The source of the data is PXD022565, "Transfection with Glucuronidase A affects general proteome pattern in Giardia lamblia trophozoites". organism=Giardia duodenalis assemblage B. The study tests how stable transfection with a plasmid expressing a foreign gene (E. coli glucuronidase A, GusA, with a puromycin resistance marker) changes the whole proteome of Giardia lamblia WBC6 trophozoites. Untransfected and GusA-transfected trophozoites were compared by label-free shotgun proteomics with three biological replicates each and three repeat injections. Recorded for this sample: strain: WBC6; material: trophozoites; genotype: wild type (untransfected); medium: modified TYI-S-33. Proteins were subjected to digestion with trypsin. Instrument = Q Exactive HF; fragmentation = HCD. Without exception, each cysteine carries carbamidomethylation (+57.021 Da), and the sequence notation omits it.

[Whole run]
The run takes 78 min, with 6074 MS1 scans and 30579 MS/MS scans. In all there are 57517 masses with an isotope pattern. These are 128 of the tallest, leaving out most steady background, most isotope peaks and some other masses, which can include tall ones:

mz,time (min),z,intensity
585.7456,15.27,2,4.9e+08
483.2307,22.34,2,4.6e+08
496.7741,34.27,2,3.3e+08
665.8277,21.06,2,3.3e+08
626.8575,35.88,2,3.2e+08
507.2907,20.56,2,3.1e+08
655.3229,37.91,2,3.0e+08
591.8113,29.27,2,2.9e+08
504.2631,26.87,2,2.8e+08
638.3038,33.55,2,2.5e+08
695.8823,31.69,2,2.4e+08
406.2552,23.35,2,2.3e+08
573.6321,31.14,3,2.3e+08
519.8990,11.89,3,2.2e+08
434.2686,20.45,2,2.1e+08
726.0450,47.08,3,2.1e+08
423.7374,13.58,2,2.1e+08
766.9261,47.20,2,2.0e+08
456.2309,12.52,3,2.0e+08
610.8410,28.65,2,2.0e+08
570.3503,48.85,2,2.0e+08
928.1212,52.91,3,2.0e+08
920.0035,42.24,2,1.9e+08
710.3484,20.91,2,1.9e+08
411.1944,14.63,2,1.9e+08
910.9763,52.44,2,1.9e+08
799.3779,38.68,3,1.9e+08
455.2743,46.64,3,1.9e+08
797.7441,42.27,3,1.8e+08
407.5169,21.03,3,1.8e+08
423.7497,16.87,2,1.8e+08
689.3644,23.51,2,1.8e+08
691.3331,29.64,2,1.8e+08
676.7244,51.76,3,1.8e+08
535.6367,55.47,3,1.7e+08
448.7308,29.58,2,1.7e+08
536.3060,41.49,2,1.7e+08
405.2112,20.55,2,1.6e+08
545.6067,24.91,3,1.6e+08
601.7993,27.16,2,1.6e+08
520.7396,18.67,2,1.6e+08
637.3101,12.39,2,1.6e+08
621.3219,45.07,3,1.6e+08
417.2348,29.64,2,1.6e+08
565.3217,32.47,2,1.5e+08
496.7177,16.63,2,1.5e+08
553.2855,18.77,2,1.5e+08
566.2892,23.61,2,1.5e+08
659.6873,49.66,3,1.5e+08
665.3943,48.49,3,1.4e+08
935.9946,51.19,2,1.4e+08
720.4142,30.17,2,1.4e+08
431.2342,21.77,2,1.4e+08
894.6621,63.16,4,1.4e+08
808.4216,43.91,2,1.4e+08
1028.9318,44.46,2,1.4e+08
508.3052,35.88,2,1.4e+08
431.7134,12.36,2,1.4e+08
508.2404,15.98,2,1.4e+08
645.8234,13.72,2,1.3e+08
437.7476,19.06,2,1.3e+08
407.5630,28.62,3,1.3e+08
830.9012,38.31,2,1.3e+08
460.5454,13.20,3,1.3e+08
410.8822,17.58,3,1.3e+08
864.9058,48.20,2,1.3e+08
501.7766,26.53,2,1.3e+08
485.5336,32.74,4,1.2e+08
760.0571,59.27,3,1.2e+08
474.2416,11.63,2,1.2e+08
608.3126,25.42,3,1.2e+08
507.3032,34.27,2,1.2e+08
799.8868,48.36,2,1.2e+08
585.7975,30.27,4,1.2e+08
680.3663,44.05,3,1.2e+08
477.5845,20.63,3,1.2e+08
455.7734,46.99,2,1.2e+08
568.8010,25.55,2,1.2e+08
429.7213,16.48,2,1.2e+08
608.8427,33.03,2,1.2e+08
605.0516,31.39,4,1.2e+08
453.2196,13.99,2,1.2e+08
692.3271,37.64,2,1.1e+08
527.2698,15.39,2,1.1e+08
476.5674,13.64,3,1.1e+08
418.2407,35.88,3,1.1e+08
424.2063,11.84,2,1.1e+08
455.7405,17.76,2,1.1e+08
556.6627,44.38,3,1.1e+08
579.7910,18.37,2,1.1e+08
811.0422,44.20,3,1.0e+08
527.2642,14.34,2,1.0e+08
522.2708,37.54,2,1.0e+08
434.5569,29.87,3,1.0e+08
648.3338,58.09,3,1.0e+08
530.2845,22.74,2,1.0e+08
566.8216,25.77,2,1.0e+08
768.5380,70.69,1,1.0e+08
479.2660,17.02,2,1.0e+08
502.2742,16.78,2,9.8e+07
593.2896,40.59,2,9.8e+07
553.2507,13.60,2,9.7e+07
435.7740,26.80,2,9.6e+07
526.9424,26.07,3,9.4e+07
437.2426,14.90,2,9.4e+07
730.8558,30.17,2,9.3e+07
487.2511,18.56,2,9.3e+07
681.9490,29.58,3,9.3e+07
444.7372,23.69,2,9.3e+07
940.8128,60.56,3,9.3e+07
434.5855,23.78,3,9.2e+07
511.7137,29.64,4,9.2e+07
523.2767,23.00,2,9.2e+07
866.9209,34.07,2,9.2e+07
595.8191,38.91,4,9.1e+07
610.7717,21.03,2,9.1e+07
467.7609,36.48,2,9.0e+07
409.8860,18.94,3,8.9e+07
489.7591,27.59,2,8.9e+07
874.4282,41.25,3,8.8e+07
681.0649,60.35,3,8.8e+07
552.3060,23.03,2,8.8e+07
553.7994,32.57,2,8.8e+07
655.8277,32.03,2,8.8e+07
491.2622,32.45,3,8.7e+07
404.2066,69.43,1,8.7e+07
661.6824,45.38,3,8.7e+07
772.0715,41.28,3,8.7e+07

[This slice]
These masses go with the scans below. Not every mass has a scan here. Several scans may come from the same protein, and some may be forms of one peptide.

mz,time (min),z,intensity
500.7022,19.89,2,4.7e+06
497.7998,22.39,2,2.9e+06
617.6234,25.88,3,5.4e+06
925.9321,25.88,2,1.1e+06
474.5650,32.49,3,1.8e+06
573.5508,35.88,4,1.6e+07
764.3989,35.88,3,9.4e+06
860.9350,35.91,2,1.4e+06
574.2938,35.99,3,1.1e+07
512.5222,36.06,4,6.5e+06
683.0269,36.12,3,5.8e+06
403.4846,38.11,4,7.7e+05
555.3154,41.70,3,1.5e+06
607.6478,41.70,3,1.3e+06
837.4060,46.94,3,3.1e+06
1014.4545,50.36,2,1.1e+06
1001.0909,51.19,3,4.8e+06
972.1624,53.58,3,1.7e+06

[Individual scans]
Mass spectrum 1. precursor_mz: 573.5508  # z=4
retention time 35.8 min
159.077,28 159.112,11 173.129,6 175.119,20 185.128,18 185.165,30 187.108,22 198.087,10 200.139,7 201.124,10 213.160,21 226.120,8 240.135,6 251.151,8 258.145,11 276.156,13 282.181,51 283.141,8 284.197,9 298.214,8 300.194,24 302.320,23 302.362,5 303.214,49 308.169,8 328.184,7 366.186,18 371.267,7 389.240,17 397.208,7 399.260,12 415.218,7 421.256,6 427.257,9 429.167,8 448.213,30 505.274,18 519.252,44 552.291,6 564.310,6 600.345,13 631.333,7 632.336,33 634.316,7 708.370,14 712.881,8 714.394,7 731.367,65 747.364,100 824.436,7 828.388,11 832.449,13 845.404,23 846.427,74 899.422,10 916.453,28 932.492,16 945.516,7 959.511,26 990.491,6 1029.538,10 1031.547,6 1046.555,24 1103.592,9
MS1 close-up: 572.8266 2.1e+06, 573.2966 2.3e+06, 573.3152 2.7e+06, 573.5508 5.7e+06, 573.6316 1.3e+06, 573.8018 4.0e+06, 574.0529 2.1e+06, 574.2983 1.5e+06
Match: ASGTEAVHLPQGLLANPESDKR selected as M+1
ID confidence: 0.90
Fragment assignments:
b2	159.077
y1	175.119
b3-H2O	198.087
internal-PQG	283.141
internal-GLL	284.197
internal-LLA	298.214
y2	303.214
y6 2+	366.186
internal-AVHL	421.256
y4	505.274
b13 2+	631.333
y5	634.316
y13 2+	712.881
b15-H2O 2+	714.394
y6	731.367
y7-NH3	828.388
y7	845.404
y8-NH3	899.422
y8	916.453
y9	1029.538

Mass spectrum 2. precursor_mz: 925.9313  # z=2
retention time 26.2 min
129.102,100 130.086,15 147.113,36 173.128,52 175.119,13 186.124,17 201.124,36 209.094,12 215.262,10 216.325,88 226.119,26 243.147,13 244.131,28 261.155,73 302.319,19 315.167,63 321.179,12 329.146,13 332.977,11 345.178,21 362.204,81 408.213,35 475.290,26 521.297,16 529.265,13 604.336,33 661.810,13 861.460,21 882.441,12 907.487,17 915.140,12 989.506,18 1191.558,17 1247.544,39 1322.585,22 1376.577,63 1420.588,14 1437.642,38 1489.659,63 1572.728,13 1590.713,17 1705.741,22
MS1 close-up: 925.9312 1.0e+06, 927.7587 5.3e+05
Match: SLNVDMSDRNDEITNK
ID confidence: 0.99
Fragment assignments:
y1-H2O	129.102
y1-NH3	130.086
y1	147.113
a2	173.128
b2	201.124
y2-H2O	243.147
y2-NH3	244.131
y2	261.155
b3	315.167
internal-NVD	329.146
y3-NH3	345.178
y3	362.204
y4	475.290
b5	529.265
y5	604.336
y11 2+	661.810
y8	989.506
y10	1191.558
b11	1247.544
y11	1322.585
b12	1376.577
y12-NH3	1420.588
y12	1437.642
b13	1489.659
b14	1590.713

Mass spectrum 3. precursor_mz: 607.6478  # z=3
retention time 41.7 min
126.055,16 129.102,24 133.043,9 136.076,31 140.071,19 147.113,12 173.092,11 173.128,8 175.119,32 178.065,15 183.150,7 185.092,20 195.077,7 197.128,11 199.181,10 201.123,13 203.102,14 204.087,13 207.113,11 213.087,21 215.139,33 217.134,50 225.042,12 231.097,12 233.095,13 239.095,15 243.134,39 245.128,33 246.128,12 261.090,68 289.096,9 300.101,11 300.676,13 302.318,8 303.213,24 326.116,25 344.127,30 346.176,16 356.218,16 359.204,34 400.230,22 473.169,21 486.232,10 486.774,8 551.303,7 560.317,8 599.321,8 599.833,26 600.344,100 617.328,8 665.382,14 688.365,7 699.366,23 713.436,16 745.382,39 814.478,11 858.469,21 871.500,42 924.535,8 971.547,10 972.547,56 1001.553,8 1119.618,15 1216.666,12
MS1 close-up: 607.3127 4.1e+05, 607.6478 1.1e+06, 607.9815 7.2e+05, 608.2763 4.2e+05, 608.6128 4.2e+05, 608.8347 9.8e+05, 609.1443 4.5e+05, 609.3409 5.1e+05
Match: ETMELPFTGTLPAEKR selected as M+1
ID confidence: 0.99
Fragment assignments:
y1	175.119
a2	203.102
b2-H2O	213.087
b2	231.097
y5 2+	300.676
y2	303.213
b3-H2O	344.127
internal-PFT	346.176
b4-H2O	473.169
y9 2+	486.774
y10-H2O 2+	551.303
y10 2+	560.317
y11-H2O 2+	599.833
y5	600.344
internal-PFTGTL	617.328
y12 2+	665.382
y6	713.436
y7	814.478
y8	871.500
y9	972.547
y10	1119.618
y11	1216.666

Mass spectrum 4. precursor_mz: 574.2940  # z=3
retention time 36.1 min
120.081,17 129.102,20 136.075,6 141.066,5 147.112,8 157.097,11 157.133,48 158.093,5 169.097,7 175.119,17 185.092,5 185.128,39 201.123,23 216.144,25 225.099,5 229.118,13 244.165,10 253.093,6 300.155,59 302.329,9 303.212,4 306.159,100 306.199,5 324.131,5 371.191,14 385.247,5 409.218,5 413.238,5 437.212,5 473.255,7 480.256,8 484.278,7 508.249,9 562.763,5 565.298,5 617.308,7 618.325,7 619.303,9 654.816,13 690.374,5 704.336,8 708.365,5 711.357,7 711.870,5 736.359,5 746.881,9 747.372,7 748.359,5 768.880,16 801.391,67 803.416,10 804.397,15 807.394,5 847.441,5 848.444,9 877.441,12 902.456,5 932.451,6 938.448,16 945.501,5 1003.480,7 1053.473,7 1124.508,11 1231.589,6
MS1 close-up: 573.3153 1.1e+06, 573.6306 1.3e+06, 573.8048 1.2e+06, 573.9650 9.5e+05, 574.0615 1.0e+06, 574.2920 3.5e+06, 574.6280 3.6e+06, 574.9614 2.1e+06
Match: IADIALADHPSPVDMR
ID confidence: 0.99
Fragment assignments:
internal-PS-CO	157.097
a2	157.133
y1-NH3	158.093
y1	175.119
internal-PS	185.092
b2	185.128
internal-DI-CO	201.123
internal-DH-CO	225.099
internal-DI	229.118
internal-DH	253.093
b3	300.155
y2	306.159
internal-ADH	324.131
internal-ADIA	371.191
a4	385.247
b4	413.238
internal-LADH	437.212
b5	484.278
y10 2+	562.763
y5	617.308
y11 2+	619.303
y12 2+	654.816
y6	704.336
b14 2+	708.365
y13 2+	711.357
y14 2+	768.880
y7	801.391
y15 2+	804.397
b9-H2O	902.456
y8	938.448
y9	1053.473
y10	1124.508

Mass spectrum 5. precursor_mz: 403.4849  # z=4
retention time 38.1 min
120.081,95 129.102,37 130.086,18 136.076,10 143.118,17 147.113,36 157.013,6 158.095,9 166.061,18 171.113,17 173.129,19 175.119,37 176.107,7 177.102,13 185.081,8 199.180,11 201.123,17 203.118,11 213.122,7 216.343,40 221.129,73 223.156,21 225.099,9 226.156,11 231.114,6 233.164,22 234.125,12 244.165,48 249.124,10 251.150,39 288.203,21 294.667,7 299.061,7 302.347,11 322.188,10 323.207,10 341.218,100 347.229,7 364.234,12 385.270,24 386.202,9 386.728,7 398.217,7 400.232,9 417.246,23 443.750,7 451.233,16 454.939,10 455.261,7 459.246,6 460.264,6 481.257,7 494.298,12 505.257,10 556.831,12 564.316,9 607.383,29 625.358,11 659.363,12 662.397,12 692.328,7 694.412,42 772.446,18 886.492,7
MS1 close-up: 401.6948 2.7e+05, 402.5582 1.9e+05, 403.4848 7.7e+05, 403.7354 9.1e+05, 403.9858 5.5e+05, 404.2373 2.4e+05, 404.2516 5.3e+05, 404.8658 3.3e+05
Match: TFIHLLSHALHPPK
ID confidence: 0.99
Fragment assignments:
imm. F	120.081
y1-H2O	129.102
y1-NH3	130.086
y1	147.113
y3 2+	171.113
a2	221.129
internal-IH-CO	223.156
internal-SH	225.099
y2-H2O	226.156
b2-H2O	231.114
y2	244.165
b2	249.124
internal-IH	251.150
internal-HAL	322.188
y3-H2O	323.207
y3	341.218
internal-IHL	364.234
internal-FIH	398.217
y7 2+	400.232
y11 3+	417.246
y8 2+	443.750
y12 3+	454.939
internal-HALH	459.246
y4-H2O	460.264
b4-H2O	481.257
y10 2+	556.831
y11 2+	625.358
y6	662.397
y8	886.492
Further peaks fit a co-eluting peptide: LSLFTVK/2 at m/z 404.25, with b2 201.123, y3 347.229, y4 494.298, y5 607.383, y6 694.412

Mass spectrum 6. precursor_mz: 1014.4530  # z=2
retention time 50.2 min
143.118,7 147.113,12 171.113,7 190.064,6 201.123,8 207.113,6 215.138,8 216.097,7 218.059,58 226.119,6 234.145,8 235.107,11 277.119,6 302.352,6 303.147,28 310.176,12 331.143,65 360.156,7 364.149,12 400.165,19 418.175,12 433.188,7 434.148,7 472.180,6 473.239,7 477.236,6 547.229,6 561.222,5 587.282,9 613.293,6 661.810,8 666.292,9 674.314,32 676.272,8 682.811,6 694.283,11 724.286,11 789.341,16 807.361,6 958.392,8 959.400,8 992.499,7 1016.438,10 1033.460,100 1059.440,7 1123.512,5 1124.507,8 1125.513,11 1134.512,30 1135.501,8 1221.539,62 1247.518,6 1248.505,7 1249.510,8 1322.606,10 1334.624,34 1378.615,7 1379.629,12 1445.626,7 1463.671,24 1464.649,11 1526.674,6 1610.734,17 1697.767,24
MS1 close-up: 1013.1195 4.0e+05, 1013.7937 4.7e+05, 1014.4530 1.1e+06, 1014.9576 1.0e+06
Match: CGISFELSTPFDSNYYK
ID confidence: 0.99
Fragment assignments:
internal-GI-CO	143.118
y1	147.113
internal-GI	171.113
a2	190.064
internal-IS	201.123
internal-SF-CO	207.113
b2	218.059
internal-SF	235.107
internal-FE	277.119
a3	303.147
y2	310.176
b3	331.143
internal-PFD	360.156
internal-SFE	364.149
b4-H2O	400.165
b4	418.175
y3	473.239
internal-ISFE	477.236
b5-H2O	547.229
y4	587.282
a6	666.292
y5	674.314
b6-H2O	676.272
b6	694.283
y6	789.341
y8-NH3	1016.438
y8	1033.460
y9	1134.512
y10	1221.539
y11	1334.624
y12	1463.671
y13	1610.734
y14	1697.767

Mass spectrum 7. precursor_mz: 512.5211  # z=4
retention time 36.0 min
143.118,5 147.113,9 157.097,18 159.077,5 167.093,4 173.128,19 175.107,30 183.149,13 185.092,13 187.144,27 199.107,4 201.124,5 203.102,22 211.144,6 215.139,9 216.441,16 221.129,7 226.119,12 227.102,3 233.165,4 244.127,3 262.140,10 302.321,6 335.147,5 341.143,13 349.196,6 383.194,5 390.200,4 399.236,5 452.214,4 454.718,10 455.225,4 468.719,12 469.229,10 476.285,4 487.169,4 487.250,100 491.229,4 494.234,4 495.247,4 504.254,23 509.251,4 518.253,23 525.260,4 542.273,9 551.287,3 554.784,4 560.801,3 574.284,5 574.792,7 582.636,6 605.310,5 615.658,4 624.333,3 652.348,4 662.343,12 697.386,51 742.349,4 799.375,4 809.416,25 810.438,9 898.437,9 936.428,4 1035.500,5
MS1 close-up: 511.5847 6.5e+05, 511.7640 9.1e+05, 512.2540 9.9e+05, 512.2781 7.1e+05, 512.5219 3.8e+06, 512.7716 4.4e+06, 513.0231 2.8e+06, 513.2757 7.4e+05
Match: TTVGTFHVAEGHLPIPQDK
ID confidence: 0.90
Fragment assignments:
y1	147.113
a2	175.107
b2-H2O	185.092
b2	203.102
y4 2+	244.127
y2	262.140
internal-PQD	341.143
y6 2+	349.196
y3	390.200
y4	487.250
y16 3+	582.636
y17 3+	615.658
y12 2+	652.348
y6	697.386

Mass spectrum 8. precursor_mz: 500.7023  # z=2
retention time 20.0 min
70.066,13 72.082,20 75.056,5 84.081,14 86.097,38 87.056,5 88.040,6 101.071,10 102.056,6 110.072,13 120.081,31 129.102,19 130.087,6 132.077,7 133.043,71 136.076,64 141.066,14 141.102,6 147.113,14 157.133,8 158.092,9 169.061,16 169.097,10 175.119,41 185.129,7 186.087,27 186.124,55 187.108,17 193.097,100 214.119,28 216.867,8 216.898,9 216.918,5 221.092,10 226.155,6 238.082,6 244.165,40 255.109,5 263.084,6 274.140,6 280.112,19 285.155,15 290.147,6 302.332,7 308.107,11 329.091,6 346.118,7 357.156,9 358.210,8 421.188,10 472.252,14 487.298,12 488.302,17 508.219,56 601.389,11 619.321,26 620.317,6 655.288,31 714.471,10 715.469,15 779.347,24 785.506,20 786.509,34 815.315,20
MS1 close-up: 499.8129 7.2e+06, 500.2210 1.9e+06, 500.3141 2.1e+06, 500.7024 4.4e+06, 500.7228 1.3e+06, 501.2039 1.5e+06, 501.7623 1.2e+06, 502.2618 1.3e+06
Match: ANCFSMDR
ID confidence: 0.99
Fragment assignments:
imm. N	87.056
imm. D	88.040
imm. F	120.081
imm. C(cam)	133.043
a2	158.092
b2-NH3	169.061
y1	175.119
b2	186.087
y2	290.147
b3-NH3	329.091
b3	346.118
y3	421.188
y4	508.219
y5	655.288
y6	815.315
Further peaks fit a co-eluting peptide: GYCFNNPK/2 at m/z 500.22, with y1 147.113, b2 221.092, y2 244.165, y3 358.210, y4 472.252, y5 619.321, y6 779.347

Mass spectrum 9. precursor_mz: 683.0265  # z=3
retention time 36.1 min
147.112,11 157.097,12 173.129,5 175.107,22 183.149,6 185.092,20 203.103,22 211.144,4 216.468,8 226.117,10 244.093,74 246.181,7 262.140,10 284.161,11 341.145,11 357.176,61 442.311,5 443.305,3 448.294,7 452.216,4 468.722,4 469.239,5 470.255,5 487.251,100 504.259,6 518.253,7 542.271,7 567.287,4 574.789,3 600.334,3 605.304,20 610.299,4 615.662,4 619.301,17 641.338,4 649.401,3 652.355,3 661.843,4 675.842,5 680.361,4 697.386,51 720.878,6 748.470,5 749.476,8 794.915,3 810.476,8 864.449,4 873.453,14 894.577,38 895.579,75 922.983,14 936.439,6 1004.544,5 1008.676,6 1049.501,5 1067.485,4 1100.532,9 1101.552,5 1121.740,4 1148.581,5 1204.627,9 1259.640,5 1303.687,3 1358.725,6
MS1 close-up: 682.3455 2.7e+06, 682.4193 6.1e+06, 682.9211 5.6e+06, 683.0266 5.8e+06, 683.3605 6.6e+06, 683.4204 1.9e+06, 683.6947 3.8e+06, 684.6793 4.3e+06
Same neutral mass as scan 7, in a different charge state and at about the same time. Shared peaks include scan 7's b2, y1, y2, y4, y6, y12 2+ and y17 3+.
Match: TTVGTFHVAEGHLPIPQDK
ID confidence: 0.99
Fragment assignments:
y1	147.112
internal-VG	157.097
a2	175.107
internal-LP-CO	183.149
b2-H2O	185.092
b2	203.103
internal-LP	211.144
internal-PQ	226.117
internal-QD	244.093
y2	262.140
b3-H2O	284.161
internal-PQD	341.145
internal-VAEG	357.176
y4-H2O	469.239
y4	487.251
y5	600.334
b12-H2O 2+	610.299
y17 3+	615.662
b12 2+	619.301
y12 2+	652.355
b13 2+	675.842
y6-NH3	680.361
y6	697.386
y13 2+	720.878
y7	810.476
y16-H2O 2+	864.449
y16 2+	873.453
y17 2+	922.983
y9	1004.544
b11	1100.532
y11	1204.627
y12	1303.687

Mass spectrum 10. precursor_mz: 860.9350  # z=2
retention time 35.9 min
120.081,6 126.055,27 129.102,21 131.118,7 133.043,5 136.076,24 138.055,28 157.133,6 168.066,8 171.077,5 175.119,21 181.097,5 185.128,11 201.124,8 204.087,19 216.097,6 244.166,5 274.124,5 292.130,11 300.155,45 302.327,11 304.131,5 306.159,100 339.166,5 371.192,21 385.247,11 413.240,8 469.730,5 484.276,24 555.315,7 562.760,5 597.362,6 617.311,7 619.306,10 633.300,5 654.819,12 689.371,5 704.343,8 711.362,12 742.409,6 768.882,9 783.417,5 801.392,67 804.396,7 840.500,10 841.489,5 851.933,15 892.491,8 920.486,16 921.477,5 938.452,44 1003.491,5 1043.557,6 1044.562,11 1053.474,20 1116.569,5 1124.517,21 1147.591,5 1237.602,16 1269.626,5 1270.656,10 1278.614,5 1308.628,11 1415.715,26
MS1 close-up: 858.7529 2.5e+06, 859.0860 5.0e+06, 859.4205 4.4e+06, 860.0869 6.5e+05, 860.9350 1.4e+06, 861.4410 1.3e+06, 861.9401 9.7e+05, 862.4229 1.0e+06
Same neutral mass as scan 4, in a different charge state and at about the same time. The peaks in common include that scan's y9, y10, y10 2+, y11 2+, y12 2+, y13 2+, y14 2+ and y15 2+.
Match: IADIALADHPSPVDMR
ID confidence: 0.99
Fragment assignments:
a2	157.133
y1	175.119
b2	185.128
b3	300.155
y2	306.159
internal-ADIA	371.192
a4	385.247
b4	413.240
y8 2+	469.730
b5	484.276
y10 2+	562.760
b6	597.362
y5	617.311
y11 2+	619.306
y12 2+	654.819
y6	704.343
y13 2+	711.362
y14 2+	768.882
b8	783.417
y7	801.392
y15 2+	804.396
precursor-H2O 2+	851.933
a9	892.491
b9	920.486
y8	938.452
y9	1053.474
y10	1124.517
y11	1237.602
y12	1308.628
b14	1415.715

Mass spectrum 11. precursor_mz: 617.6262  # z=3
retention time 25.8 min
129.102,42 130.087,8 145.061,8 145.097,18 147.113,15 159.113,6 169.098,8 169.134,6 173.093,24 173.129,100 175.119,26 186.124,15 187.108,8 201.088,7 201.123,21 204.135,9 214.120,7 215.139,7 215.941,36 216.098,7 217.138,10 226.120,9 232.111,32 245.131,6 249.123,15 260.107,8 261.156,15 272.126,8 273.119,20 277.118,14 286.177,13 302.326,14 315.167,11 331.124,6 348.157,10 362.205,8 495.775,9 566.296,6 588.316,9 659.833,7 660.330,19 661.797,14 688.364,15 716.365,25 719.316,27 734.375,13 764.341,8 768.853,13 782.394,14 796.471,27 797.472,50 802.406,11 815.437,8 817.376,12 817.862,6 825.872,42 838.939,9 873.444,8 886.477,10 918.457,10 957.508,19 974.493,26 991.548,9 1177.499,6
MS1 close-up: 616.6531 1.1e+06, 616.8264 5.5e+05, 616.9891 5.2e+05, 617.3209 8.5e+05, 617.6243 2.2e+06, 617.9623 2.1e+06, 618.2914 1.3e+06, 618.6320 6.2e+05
Same neutral mass as scan 2, at another charge and at about the same time. Recurring here: that scan's b2, b3, y1, y2, y3 and y11 2+.
Match: SLNVDMSDRNDEITNK
ID confidence: 0.90
Fragment assignments:
y1-H2O	129.102
y1-NH3	130.087
y1	147.113
y3-NH3 2+	173.093
a2	173.129
b2	201.123
y2	261.156
b3	315.167
y3	362.205
y11 2+	661.797
y12 2+	719.316
y13 2+	768.853
y14 2+	825.872

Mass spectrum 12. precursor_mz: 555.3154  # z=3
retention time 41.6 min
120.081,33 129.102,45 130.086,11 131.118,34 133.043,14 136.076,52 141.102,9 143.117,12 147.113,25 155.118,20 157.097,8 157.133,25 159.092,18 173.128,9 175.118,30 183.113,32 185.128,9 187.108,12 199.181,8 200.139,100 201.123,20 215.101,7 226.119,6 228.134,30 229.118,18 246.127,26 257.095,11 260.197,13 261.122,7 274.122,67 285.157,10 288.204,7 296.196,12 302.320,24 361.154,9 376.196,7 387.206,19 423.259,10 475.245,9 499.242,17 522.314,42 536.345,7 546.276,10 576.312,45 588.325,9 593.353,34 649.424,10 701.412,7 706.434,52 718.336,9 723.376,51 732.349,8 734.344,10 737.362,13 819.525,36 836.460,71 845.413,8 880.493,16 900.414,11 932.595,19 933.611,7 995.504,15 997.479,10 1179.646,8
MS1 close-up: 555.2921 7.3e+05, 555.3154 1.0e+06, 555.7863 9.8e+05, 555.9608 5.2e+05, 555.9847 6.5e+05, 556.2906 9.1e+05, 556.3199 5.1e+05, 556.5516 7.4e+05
Match: NIGVTSCIIIAPHLR
ID confidence: 0.99
Fragment assignments:
imm. C(cam)	133.043
y1	175.118
a2	200.139
b2	228.134
b3	285.157
y2	288.204
internal-SCI	361.154
internal-CII	387.206
y4	522.314
y5	593.353
y6	706.434
b7	732.349
y7	819.525
b8	845.413
y8	932.595
y10	1179.646

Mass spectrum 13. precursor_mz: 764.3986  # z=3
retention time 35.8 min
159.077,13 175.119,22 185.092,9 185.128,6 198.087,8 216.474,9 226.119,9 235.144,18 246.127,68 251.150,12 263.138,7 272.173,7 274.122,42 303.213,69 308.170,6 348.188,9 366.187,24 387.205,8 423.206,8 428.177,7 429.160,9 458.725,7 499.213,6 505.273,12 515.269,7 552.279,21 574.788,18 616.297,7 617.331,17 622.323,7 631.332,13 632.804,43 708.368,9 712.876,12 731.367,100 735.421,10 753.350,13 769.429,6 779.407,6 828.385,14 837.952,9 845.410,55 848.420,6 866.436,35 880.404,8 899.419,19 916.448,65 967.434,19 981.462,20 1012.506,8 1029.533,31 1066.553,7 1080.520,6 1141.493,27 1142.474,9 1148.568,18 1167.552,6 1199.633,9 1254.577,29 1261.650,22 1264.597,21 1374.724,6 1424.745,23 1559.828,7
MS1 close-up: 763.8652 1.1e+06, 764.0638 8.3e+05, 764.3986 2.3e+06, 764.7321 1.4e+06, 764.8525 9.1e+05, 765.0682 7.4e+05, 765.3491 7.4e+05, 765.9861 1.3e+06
Match: ASGTEAVHLPQGLLANPESDKR selected as M+1
ID confidence: 0.99
Fragment assignments:
b2	159.077
y1	175.119
internal-LA	185.128
b3-H2O	198.087
internal-PQ	226.119
internal-HL	251.150
y2	303.213
internal-AVH	308.170
y6 2+	366.187
y7 2+	423.206
b5-H2O	428.177
internal-PESD	429.160
y8 2+	458.725
b6-H2O	499.213
y4	505.273
y9 2+	515.269
b12 2+	574.788
b7	616.297
b13-H2O 2+	622.323
b13 2+	631.332
y13 2+	712.876
y6	731.367
b8	753.350
y14 2+	769.429
y7-NH3	828.385
y15 2+	837.952
y7	845.410
b9-H2O	848.420
b9	866.436
y8-NH3	899.419
y8	916.448
y9-NH3	1012.506
y9	1029.533
y20 2+	1066.553
b12	1148.568
y11	1199.633
b13	1261.650
b14	1374.724
y13	1424.745
b16	1559.828

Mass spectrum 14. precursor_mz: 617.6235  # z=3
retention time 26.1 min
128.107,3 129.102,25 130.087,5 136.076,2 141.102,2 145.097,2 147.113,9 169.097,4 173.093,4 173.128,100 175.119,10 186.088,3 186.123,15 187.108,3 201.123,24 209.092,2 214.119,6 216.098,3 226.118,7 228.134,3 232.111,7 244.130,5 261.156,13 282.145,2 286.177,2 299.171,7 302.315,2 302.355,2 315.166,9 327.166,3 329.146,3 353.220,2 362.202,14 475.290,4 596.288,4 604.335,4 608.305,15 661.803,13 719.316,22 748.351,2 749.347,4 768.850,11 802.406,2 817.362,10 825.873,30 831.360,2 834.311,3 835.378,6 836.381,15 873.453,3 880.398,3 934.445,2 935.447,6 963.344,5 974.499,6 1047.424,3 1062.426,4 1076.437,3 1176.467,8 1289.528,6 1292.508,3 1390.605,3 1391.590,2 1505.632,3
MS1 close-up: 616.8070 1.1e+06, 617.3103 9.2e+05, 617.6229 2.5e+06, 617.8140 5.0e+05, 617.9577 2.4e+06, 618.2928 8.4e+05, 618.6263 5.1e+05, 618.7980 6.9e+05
The same neutral mass as scan 2, in a different charge state and at about the same time. The peaks in common include scan 2's b2, b3, y1, y2, y3, y4, y5 and y11 2+.
Match: SLNVDMSDRNDEITNK
ID confidence: 0.99
Fragment assignments:
y1-H2O	129.102
y1-NH3	130.087
y1	147.113
y3-NH3 2+	173.093
a2	173.128
internal-NV-CO	186.123
b2	201.123
internal-NV	214.119
internal-TN	216.098
internal-LN	228.134
y2-NH3	244.130
y2	261.156
b3	315.166
internal-NVD	329.146
y3	362.202
y4	475.290
y10 2+	596.288
y5	604.335
y11 2+	661.803
y12 2+	719.316
y13 2+	768.850
y14-NH3 2+	817.362
y14 2+	825.873

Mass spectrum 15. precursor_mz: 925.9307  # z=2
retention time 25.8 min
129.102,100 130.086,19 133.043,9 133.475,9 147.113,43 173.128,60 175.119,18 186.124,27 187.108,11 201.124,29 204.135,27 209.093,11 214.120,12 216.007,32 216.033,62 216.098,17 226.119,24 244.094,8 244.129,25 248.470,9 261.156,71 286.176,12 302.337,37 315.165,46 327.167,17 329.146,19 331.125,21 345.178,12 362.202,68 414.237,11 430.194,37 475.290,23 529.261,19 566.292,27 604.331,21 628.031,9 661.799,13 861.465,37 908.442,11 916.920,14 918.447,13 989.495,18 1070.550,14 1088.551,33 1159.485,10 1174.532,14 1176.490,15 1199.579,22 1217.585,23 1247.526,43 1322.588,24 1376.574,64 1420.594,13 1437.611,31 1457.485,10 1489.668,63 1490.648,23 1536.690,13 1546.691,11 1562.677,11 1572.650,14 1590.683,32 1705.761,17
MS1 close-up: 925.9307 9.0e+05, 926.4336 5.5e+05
The same precursor as scan 2 and at about the same time. Recurring here: scan 2's y2, y3, y4, y5, y8, y11, y11 2+ and y12.
Match: SLNVDMSDRNDEITNK
ID confidence: 0.99
Fragment assignments:
y1-H2O	129.102
y1-NH3	130.086
y1	147.113
a2	173.128
internal-NV-CO	186.124
b2	201.124
internal-NV	214.120
internal-TN	216.098
y2-NH3	244.129
y2	261.156
b3	315.165
internal-NVD	329.146
y3-NH3	345.178
y3	362.202
b4	414.237
y4	475.290
b5	529.261
y5	604.331
y11 2+	661.799
precursor-H2O 2+	916.920
y8	989.495
y10-NH3	1174.532
b11	1247.526
y11	1322.588
b12	1376.574
y12-NH3	1420.594
y12	1437.611
b13	1489.668
y13	1536.690
b14	1590.683

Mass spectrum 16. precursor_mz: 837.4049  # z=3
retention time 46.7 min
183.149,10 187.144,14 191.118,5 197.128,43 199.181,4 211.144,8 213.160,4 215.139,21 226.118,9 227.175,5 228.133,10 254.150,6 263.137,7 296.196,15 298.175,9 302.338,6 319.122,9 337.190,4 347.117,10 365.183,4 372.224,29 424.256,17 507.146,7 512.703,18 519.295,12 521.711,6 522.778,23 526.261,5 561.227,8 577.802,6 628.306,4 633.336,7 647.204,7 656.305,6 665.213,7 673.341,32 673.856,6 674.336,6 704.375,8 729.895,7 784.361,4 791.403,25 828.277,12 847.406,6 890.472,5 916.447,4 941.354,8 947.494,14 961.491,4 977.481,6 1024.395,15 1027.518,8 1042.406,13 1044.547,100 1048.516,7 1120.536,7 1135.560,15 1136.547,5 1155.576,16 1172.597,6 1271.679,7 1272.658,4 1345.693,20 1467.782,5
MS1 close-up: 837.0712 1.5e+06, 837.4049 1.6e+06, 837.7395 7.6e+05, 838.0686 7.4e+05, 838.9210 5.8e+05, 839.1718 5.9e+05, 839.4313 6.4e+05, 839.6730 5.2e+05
Match: CWCSAYLTPVVQPGVSANFPQK selected as M+1
ID confidence: 0.90
Fragment assignments:
internal-LT-CO	187.144
internal-PV	197.128
internal-LT	215.139
internal-QP	226.118
internal-VQ	228.133
internal-PGV	254.150
internal-PVV	296.196
internal-TPV	298.175
a2	319.122
b2	347.117
y3	372.224
internal-PVVQ	424.256
b3	507.146
y4	519.295
y10 2+	522.778
internal-PGVSAN	526.261
y11-H2O 2+	577.802
y5	633.336
b5-H2O	647.204
b5	665.213
y6	704.375
y7	791.403
b6	828.277
y8	890.472
b7	941.354
y9	947.494
b8-H2O	1024.395
y10-NH3	1027.518
b8	1042.406
y10	1044.547
y11-NH3	1155.576
y11	1172.597
y12	1271.679
y14	1467.782

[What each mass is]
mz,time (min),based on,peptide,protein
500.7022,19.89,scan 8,ANCFSMDR,PPi-type phosphoenolpyruvate carboxykinase lobe 2 domain-containing protein (A0A132NXJ2)
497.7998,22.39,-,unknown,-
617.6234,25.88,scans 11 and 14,SLNVDMSDRNDEITNK,PPi-type phosphoenolpyruvate carboxykinase lobe 2 domain-containing protein (A0A132NXJ2)
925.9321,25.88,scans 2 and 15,SLNVDMSDRNDEITNK,PPi-type phosphoenolpyruvate carboxykinase lobe 2 domain-containing protein (A0A132NXJ2)
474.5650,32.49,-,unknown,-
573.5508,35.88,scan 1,ASGTEAVHLPQGLLANPESDKR selected as M+1,PPi-type phosphoenolpyruvate carboxykinase lobe 2 domain-containing protein (A0A132NXJ2)
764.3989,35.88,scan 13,ASGTEAVHLPQGLLANPESDKR selected as M+1,PPi-type phosphoenolpyruvate carboxykinase lobe 2 domain-containing protein (A0A132NXJ2)
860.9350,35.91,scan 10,IADIALADHPSPVDMR,PPi-type phosphoenolpyruvate carboxykinase lobe 2 domain-containing protein (A0A132NXJ2)
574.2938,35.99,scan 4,IADIALADHPSPVDMR,PPi-type phosphoenolpyruvate carboxykinase lobe 2 domain-containing protein (A0A132NXJ2)
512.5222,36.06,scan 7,TTVGTFHVAEGHLPIPQDK,PPi-type phosphoenolpyruvate carboxykinase lobe 2 domain-containing protein (A0A132NXJ2)
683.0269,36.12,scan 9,TTVGTFHVAEGHLPIPQDK,PPi-type phosphoenolpyruvate carboxykinase lobe 2 domain-containing protein (A0A132NXJ2)
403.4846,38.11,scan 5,TFIHLLSHALHPPK,PPi-type phosphoenolpyruvate carboxykinase lobe 2 domain-containing protein (A0A132NXJ2)
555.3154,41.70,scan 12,NIGVTSCIIIAPHLR,PPi-type phosphoenolpyruvate carboxykinase lobe 2 domain-containing protein (A0A132NXJ2)
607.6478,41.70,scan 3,ETMELPFTGTLPAEKR selected as M+1,PPi-type phosphoenolpyruvate carboxykinase lobe 2 domain-containing protein (A0A132NXJ2)
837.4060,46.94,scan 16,CWCSAYLTPVVQPGVSANFPQK selected as M+1,-
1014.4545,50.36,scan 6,CGISFELSTPFDSNYYK,PPi-type phosphoenolpyruvate carboxykinase lobe 2 domain-containing protein (A0A132NXJ2)
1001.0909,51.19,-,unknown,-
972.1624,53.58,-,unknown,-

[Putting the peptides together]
- Scans 1, 2, 3, 4, 5, 6, 7, 8, 9, 10, 11, 12, 13, 14 and 15: 9 peptides of PPi-type phosphoenolpyruvate carboxykinase lobe 2 domain-containing protein (QR46_1207, A0A132NXJ2). These scans cover residues 24-39, 124-139, 168-233, 240-269 and 336-350 of its 1330 residues.